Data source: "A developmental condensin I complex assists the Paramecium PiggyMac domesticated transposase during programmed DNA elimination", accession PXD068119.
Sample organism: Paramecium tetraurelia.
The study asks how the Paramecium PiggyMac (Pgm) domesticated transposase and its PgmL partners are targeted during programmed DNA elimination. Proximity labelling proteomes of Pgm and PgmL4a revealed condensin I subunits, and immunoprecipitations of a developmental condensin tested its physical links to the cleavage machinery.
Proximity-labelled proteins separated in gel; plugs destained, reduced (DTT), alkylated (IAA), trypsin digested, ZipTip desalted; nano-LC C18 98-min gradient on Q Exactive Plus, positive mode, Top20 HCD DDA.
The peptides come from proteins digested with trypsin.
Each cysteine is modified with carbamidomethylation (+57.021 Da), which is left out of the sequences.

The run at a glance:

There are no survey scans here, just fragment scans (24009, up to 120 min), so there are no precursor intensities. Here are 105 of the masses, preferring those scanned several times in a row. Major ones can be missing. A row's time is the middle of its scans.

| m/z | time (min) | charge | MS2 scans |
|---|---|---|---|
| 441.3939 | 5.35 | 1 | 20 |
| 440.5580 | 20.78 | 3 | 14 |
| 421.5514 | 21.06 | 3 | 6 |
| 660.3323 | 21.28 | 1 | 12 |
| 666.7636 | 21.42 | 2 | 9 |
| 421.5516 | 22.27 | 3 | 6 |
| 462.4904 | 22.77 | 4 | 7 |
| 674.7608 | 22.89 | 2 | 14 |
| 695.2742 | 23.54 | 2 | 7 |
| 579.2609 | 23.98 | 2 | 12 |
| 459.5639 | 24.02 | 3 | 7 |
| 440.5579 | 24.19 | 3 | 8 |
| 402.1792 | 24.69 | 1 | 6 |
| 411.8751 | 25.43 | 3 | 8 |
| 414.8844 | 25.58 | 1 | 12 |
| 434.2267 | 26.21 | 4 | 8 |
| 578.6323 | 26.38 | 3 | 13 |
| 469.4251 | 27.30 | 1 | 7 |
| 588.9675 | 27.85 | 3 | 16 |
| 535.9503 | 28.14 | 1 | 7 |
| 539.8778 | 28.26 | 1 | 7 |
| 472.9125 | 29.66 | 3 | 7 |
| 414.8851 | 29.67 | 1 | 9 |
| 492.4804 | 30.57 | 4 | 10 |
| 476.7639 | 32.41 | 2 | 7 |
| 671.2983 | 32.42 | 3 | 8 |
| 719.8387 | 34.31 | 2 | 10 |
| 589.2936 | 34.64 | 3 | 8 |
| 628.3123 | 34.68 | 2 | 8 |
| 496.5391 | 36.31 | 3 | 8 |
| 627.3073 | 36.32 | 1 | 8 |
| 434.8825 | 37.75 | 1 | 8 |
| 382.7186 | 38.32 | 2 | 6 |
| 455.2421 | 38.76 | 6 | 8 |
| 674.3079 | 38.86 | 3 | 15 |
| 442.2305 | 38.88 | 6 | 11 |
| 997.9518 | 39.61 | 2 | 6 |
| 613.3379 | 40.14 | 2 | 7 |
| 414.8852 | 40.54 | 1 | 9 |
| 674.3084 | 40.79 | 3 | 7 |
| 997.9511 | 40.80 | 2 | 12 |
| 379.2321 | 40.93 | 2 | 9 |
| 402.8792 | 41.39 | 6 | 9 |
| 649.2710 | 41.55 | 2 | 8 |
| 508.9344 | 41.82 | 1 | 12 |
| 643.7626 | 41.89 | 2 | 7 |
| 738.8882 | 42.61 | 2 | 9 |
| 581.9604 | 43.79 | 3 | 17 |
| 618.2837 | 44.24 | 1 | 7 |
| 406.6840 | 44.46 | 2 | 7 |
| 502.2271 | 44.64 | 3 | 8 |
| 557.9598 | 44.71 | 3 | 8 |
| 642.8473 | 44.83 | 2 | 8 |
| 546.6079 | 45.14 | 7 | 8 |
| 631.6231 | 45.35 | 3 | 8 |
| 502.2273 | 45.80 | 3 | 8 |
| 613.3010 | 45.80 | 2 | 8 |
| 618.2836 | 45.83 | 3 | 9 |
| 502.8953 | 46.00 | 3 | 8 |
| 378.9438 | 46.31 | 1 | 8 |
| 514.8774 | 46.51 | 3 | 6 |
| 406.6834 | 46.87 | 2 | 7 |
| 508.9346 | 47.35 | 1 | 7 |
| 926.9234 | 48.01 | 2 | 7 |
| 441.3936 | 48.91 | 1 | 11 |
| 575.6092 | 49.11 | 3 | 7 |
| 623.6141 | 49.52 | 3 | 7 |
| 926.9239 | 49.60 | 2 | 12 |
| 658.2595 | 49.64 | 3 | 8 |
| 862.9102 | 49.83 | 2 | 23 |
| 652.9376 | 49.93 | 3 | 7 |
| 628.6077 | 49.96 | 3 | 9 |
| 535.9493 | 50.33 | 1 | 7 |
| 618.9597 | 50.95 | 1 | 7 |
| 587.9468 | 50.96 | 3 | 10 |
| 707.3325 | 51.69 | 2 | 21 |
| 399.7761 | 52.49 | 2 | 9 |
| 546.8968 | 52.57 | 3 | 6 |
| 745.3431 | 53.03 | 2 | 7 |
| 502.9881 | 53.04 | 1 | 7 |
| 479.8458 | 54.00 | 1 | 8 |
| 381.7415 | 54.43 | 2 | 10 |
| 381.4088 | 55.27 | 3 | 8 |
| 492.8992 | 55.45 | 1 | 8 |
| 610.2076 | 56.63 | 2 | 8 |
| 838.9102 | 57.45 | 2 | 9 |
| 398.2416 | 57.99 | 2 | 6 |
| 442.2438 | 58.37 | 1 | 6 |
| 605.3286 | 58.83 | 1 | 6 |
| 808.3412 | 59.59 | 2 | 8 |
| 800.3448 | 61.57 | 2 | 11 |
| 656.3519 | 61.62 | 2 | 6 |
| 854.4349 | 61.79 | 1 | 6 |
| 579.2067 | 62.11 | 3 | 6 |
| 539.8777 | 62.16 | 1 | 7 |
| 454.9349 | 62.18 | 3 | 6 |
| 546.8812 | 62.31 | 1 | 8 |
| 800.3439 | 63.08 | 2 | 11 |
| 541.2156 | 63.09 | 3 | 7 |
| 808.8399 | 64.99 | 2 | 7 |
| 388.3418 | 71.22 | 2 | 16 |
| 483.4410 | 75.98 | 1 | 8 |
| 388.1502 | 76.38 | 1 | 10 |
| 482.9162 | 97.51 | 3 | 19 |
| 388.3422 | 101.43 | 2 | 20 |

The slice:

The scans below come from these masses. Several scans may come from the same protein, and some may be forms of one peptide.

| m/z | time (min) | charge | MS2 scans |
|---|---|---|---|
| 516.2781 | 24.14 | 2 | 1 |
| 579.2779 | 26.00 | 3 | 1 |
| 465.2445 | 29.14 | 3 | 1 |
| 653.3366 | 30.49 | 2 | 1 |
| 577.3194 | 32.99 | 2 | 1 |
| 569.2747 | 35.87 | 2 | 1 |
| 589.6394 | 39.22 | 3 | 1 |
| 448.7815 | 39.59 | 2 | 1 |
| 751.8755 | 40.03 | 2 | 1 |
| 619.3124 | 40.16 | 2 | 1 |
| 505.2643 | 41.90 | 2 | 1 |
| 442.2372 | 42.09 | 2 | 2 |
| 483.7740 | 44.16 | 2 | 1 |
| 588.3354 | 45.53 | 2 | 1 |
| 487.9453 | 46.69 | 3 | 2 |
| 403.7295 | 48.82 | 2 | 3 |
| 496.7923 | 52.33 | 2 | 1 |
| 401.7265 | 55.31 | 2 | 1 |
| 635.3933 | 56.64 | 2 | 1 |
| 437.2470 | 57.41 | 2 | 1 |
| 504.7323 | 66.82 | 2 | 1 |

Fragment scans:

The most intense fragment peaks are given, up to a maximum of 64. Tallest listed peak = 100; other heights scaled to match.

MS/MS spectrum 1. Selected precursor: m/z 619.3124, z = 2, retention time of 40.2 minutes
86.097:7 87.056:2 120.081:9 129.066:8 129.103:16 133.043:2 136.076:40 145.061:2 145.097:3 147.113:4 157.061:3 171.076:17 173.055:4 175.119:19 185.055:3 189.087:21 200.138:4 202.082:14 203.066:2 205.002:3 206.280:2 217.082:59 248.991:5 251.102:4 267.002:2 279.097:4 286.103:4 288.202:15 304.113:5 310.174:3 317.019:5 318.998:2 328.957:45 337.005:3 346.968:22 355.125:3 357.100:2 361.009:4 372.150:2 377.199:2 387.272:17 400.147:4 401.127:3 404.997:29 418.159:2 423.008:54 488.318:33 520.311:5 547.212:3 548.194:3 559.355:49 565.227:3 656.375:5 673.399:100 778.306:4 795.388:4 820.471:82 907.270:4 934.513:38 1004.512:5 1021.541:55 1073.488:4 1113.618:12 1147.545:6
Leading candidate: TDSNFNATVLR (0.99)
Explained peaks: 673.40 y6, 820.47 y7, 217.08 b2, 1021.54 y9, 559.36 y5, 934.51 y8, 488.32 y4, 189.09 a2, 175.12 y1, 387.27 y3, 288.20 y2, 202.08 SN internal, 120.08 imm(F), 86.10 imm(L/I), 1004.51 y9-NH3, 304.11 b3, 656.38 y6-NH3, 286.10 b3-H2O, 400.15 b4-H2O, 548.19 b5-NH3, 565.23 b5, 185.06 DS-H2O internal, 401.13 b4-NH3, 547.21 b5-H2O, 203.07 DS internal, 418.16 b4, 87.06 imm(N)

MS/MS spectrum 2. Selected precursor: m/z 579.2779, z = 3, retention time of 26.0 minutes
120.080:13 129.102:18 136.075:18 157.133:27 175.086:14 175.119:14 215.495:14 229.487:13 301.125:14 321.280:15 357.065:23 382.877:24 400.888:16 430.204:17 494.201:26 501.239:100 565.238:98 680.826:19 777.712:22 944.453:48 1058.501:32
Leading candidate: LANRPNYDNIAM[+15.9949]GDR (0.90)
Explained peaks: 501.24 y5-CH4SO, 565.24 y5, 944.45 b8, 1058.50 b9, 157.13 a2, 494.20 y4, 136.08 imm(Y), 430.20 y4-CH4SO, 175.12 y1

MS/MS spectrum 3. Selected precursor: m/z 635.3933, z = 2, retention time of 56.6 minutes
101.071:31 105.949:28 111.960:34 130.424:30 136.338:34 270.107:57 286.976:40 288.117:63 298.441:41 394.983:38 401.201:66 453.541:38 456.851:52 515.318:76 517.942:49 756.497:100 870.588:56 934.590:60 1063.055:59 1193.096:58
Leading candidate: [+42.0106]-SGTLIIKPLSAK (0.45); or [+42.0106]-SGTLLIKPLSAK (0.45)
These differ only by I and L, which have the same mass.
Explained peaks, taking the likeliest candidate: 756.50 y7, 515.32 y5, 401.20 b4, 288.12 b3, 270.11 b3-H2O

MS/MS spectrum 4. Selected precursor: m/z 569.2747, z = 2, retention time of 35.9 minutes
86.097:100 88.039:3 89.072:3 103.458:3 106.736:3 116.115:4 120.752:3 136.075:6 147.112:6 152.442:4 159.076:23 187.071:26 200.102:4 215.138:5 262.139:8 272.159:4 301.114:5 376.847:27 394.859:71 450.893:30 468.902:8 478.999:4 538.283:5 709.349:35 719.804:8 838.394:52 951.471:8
Leading candidate: DAIEGNYIDK (0.99)
Explained peaks: 86.10 imm(L/I), 838.39 y7, 709.35 y6, 187.07 b2, 159.08 a2, 262.14 y2, 951.47 y8, 136.08 imm(Y), 147.11 y1, 538.28 y4, 301.11 EGN internal, 272.16 a3, 88.04 a1

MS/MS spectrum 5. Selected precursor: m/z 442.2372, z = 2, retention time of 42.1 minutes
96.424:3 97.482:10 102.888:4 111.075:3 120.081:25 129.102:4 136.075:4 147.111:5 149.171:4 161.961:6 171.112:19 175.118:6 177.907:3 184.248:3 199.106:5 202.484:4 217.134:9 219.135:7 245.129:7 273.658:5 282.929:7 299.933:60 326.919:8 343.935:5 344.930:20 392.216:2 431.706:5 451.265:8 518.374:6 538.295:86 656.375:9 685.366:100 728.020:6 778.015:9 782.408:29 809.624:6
Leading candidate: TPFSIYR (0.95)
Explained peaks: 685.37 y5, 538.30 y4, 782.41 y6, 120.08 imm(F), 171.11 a2, 217.13 PF-CO internal, 451.27 y3, 245.13 PF internal, 175.12 y1, 199.11 b2, 136.08 imm(Y)

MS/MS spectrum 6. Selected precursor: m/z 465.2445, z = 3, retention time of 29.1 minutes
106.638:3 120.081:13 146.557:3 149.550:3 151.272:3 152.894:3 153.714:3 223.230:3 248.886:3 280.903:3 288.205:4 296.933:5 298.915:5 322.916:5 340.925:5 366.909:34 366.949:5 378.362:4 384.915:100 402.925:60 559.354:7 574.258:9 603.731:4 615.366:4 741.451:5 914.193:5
Compared with scan 1, this peptide measures about 156.10 Da heavier. Recurring here: that scan's y2 and y5. Moved by the same mass: that scan's b4 to 574.26 (b5 here).
Leading candidate: RTDSNFNATVLR (0.90)
Explained peaks: 120.08 imm(F), 574.26 b5, 559.35 y5, 288.21 y2

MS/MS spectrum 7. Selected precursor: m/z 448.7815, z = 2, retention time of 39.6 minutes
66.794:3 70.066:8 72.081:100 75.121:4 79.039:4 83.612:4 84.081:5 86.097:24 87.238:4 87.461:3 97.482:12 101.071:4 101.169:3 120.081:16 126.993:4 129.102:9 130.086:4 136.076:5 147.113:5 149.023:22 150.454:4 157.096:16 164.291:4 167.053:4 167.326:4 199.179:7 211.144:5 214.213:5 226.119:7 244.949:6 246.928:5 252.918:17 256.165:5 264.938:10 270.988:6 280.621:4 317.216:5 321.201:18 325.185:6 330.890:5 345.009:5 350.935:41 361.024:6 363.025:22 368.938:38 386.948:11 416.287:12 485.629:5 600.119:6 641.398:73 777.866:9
Leading candidate: VGVPQVGLK (0.95)
Explained peaks: 72.08 imm(V), 641.40 y6, 86.10 imm(L/I), 321.20 y6++, 157.10 b2, 416.29 y4, 129.10 a2, 70.07 imm(P), 226.12 PQ internal, 325.19 VPQ internal, 84.08 imm(K-NH3), 256.17 b3, 317.22 y3, 147.11 y1, 101.07 imm(Q), 130.09 y1-NH3

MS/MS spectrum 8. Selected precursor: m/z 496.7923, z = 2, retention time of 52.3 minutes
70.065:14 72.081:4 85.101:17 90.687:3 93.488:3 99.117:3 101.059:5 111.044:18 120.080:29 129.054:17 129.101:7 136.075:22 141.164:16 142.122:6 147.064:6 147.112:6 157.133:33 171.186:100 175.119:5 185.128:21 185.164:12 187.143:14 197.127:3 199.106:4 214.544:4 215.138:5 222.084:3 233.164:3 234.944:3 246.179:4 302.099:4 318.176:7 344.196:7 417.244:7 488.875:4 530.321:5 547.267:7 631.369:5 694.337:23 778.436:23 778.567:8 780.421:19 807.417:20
Leading candidate: LTFTLVGNK (0.99)
Explained peaks: 120.08 imm(F), 778.44 y7, 187.14 a2, 417.24 y4, 344.20 b3-H2O, 318.18 y3, 129.10 y1-H2O, 147.11 y1, 631.37 y6, 215.14 b2, 72.08 imm(V), 197.13 b2-H2O

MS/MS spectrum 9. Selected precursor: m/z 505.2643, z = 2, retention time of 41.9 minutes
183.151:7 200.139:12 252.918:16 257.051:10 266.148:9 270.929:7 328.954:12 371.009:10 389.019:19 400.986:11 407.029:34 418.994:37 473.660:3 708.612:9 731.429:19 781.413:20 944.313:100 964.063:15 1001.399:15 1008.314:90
Leading candidate: none found

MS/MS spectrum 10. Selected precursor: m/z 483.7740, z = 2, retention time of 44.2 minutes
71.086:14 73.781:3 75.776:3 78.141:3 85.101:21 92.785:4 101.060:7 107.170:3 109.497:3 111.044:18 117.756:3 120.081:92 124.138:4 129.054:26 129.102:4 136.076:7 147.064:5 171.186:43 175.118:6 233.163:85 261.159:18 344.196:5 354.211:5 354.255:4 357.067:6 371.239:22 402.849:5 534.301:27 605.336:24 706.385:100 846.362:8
Leading candidate: FLTAYPVR (0.98)
Explained peaks: 706.39 y6, 120.08 imm(F), 233.16 a2, 534.30 y4, 605.34 y5, 371.24 y3, 261.16 b2, 136.08 imm(Y), 175.12 y1, 344.20 b3-H2O, 354.21 y3-NH3

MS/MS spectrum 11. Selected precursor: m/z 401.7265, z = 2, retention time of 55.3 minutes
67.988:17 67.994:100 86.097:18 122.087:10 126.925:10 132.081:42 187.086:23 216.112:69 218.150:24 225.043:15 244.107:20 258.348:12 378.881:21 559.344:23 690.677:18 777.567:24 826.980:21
Leading candidate: GWLDIAK (0.70)
Explained peaks: 216.11 a2, 218.15 y2, 559.34 y5, 244.11 b2, 86.10 imm(L/I)

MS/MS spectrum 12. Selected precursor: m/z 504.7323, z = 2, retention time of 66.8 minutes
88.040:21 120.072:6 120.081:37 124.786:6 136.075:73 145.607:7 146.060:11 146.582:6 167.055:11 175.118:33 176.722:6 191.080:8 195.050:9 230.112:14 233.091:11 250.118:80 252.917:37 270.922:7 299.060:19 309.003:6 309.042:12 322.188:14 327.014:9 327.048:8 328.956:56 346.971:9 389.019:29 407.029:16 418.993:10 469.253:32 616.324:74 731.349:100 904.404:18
Leading candidate: NYDFFFR (0.98)
Explained peaks: 731.35 y5, 250.12 a2, 616.32 y4, 136.08 imm(Y), 120.08 imm(F), 175.12 y1, 469.25 y3, 88.04 imm(D), 322.19 y2

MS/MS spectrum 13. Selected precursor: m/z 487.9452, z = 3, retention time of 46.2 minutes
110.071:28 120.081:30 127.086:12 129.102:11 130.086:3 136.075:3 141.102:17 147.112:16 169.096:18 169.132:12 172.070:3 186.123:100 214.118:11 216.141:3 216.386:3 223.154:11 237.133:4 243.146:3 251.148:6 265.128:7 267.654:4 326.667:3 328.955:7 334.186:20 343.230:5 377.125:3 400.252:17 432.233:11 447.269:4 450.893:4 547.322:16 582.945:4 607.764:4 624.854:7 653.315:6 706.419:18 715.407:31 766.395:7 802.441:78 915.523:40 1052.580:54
Leading candidate: NVPVHISPAFGPVK (0.99)
Explained peaks: 186.12 a2, 802.44 y8, 1052.58 y10, 915.52 y9, 715.41 y7, 120.08 imm(F), 110.07 imm(H), 334.19 PVH internal, 169.10 PA internal, 400.25 y4, 141.10 PA-CO internal, 147.11 y1, 547.32 y5, 223.15 HI-CO internal, 129.10 y1-H2O, 214.12 b2, 624.85 y12++, 251.15 HI internal, 343.23 y3, 237.13 VH internal, 447.27 PVHI internal, 130.09 y1-NH3

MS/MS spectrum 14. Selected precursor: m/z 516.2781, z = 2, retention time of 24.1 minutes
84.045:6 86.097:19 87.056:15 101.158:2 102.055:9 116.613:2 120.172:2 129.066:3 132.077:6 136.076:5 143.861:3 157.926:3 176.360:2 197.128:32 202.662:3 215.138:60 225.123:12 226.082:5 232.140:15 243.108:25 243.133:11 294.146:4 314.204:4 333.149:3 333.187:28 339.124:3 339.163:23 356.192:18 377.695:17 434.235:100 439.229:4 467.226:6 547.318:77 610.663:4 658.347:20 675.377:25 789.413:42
Leading candidate: ELNQLTTGR (0.99)
Explained peaks: 434.24 y4, 547.32 y5, 215.14 a2, 789.41 y7, 333.19 y3, 243.11 NQ internal, 675.38 y6, 339.16 b3-H2O, 658.35 y6-NH3, 86.10 imm(L/I), 356.19 LNQ internal, 232.14 y2, 87.06 imm(N), 225.12 b2-H2O, 243.13 b2, 102.06 a1, 467.23 b4-H2O, 84.05 imm(E-H2O)

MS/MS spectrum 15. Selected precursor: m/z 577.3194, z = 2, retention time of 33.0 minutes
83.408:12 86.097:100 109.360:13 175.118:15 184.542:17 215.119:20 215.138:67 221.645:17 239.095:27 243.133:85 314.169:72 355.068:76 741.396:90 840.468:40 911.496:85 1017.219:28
Leading candidate: LEAVNQLNPR (0.90)
Explained peaks: 86.10 imm(L/I), 741.40 y6, 911.50 y8, 243.13 b2, 314.17 b3, 215.14 a2, 840.47 y7, 175.12 y1

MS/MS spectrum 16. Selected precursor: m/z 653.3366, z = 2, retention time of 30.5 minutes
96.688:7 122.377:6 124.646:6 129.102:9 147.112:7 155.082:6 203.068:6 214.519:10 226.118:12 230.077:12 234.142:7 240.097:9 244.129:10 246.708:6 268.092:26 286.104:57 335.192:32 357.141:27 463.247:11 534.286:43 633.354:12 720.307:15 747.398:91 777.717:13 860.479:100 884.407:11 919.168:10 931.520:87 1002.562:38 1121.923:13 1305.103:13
Leading candidate: DSTAALNVAQTSK (0.99)
Explained peaks: 860.48 y8, 747.40 y7, 931.52 y9, 286.10 b3-H2O, 534.29 y5, 1002.56 y10, 335.19 y3, 357.14 b4-H2O, 226.12 TAA-H2O internal, 633.35 y6, 463.25 y4, 244.13 TAA internal, 129.10 y1-H2O, 234.14 y2, 147.11 y1, 203.07 b2

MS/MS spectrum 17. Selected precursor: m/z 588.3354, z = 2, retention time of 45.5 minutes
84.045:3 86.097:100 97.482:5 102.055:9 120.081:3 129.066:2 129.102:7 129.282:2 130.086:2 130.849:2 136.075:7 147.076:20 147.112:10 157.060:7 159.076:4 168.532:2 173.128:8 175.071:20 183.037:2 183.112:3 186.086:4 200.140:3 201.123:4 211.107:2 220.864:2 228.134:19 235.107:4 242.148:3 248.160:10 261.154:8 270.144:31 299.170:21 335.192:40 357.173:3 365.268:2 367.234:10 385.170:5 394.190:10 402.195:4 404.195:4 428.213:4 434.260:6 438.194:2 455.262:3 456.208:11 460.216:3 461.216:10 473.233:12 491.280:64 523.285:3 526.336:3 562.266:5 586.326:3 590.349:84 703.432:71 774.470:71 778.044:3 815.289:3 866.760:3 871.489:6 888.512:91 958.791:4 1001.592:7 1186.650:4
Leading candidate: SSLNALVGVSTK (0.99)
Explained peaks: 86.10 imm(L/I), 888.51 y9, 590.35 y6, 703.43 y7, 774.47 y8, 491.28 y5, 335.19 y3, 270.14 b3-H2O, 299.17 LNA internal, 175.07 b2, 147.08 a2, 228.13 LN internal, 473.23 b5, 456.21 b5-NH3, 147.11 y1, 248.16 y2, 173.13 SL-CO internal, 1001.59 y10, 129.10 y1-H2O, 157.06 b2-H2O, 871.49 y9-NH3, 434.26 y4, 385.17 b4-NH3, 201.12 SL internal, 186.09 NA internal, 402.20 b4, 200.14 LN-CO internal, 183.11 SL-H2O internal, 130.09 y1-NH3

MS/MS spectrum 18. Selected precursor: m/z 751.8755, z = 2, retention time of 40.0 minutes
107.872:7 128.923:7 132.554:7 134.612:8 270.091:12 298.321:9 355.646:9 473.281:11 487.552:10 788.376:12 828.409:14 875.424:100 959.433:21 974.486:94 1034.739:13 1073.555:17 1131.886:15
Leading candidate: AATGEVVSAEDLGGAR (0.90)
Explained peaks: 875.42 y9, 974.49 y10, 1073.56 y11, 473.28 y5

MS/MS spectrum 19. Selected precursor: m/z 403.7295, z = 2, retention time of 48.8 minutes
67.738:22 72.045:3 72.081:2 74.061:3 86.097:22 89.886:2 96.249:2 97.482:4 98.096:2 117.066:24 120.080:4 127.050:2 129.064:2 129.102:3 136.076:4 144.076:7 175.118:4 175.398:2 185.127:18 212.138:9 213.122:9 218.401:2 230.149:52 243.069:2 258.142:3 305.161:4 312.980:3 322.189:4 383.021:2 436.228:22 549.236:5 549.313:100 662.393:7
Leading candidate: GSLLNFR (0.85)
Explained peaks: 549.31 y4, 230.15 a3, 117.07 a2, 436.23 y3, 86.10 imm(L/I), 662.39 y5, 305.16 y2-NH3, 175.12 y1, 120.08 imm(F), 322.19 y2, 258.14 b3, 127.05 b2-H2O

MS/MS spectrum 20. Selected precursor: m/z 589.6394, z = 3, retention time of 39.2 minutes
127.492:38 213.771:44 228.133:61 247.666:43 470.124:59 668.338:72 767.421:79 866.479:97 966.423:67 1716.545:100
Leading candidate: LNTDTNEIVVEHVGAR (0.90)
Explained peaks: 866.48 y8, 767.42 y7, 668.34 y6, 228.13 b2

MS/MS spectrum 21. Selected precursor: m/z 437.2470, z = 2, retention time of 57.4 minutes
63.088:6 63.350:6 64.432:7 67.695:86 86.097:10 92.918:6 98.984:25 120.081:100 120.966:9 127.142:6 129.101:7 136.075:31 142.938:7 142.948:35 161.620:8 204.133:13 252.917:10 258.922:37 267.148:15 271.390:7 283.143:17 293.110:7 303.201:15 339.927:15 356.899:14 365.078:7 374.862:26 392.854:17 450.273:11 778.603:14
Leading candidate: FYIFVGK (0.90)
Explained peaks: 120.08 imm(F), 136.08 imm(Y), 283.14 a2, 303.20 y3, 204.13 y2, 450.27 y4, 86.10 imm(L/I), 129.10 y1-H2O

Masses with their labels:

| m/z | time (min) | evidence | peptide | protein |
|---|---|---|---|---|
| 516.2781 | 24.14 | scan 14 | ELNQLTTGR | KdC3 |
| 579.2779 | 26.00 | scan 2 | LANRPNYDNIAM[+15.9949]GDR | Uncharacterized protein (A0BC74) |
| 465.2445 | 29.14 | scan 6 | RTDSNFNATVLR | Large ribosomal subunit protein uL15/eL18 domain-containing protein (A0CSP3) |
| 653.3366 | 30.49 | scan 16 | DSTAALNVAQTSK | Trichocyst matrix protein (A0E5D5) |
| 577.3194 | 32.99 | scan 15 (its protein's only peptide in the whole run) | LEAVNQLNPR | Coatomer subunit beta (A0BYB4) (rests on one peptide) |
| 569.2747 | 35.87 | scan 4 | DAIEGNYIDK | Small ribosomal subunit protein uS17 N-terminal domain-containing protein (A0BVQ1) |
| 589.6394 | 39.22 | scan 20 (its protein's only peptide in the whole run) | LNTDTNEIVVEHVGAR | ADF-H domain-containing protein (A0EA56) (rests on one peptide) |
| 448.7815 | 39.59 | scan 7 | VGVPQVGLK | Uncharacterized protein (A0BC74) |
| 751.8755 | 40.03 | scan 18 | AATGEVVSAEDLGGAR | methylcrotonoyl-CoA carboxylase (A0DFN4) |
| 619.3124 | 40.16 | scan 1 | TDSNFNATVLR | Large ribosomal subunit protein uL15/eL18 domain-containing protein (A0CSP3) |
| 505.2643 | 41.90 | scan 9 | not assigned | - |
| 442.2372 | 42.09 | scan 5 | TPFSIYR | ADP,ATP carrier protein (A0C4U0) |
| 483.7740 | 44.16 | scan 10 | FLTAYPVR | Uncharacterized protein (A0BC74) |
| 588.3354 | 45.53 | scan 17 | SSLNALVGVSTK | KdC3 |
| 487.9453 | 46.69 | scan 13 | NVPVHISPAFGPVK | Small ribosomal subunit protein uS17 N-terminal domain-containing protein (A0BVQ1) |
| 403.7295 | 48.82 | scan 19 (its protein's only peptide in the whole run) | GSLLNFR | Uncharacterized protein (A0CGQ4) (rests on one peptide) |
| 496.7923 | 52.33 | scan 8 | LTFTLVGNK | Chromosome undetermined scaffold_61, whole genome shotgun sequence (Q3SDL7) |
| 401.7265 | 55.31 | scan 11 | GWLDIAK (uncertain) | KdC3, if the peptide is right |
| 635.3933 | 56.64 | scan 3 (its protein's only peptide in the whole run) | [+42.0106]-SGTLIIKPLSAK (I or L uncertain) | C2 domain-containing protein (A0E2M3) (rests on one peptide) |
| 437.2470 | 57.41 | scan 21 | FYIFVGK | Uncharacterized protein (A0BC74) |
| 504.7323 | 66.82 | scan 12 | NYDFFFR | KdC3 |

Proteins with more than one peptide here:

- Scans 1 and 6: 2 peptides of Large ribosomal subunit protein uL15/eL18 domain-containing protein (GSPATT00010082001, A0CSP3). These scans cover residues 77-88 of its 216 residues.
- Scans 2, 7, 10 and 21: 4 peptides of Uncharacterized protein (GSPATT00004235001, A0BC74). These scans cover residues 652-658, 1220-1234, 1619-1626 and 2628-2636 of its 3807 residues.
- Scans 4 and 13: 2 peptides of Small ribosomal subunit protein uS17 N-terminal domain-containing protein (GSPATT00032470001, A0BVQ1). These scans cover residues 76-85 and 135-148 of its 188 residues.
- Scans 12, 14 and 17: 3 peptides of Chromosome undetermined scaffold_95, whole genome shotgun sequence (KdC3, Q3SE04). These scans cover residues 188-194, 205-213 and 238-249 of its 311 residues. Scan 11 may belong here too.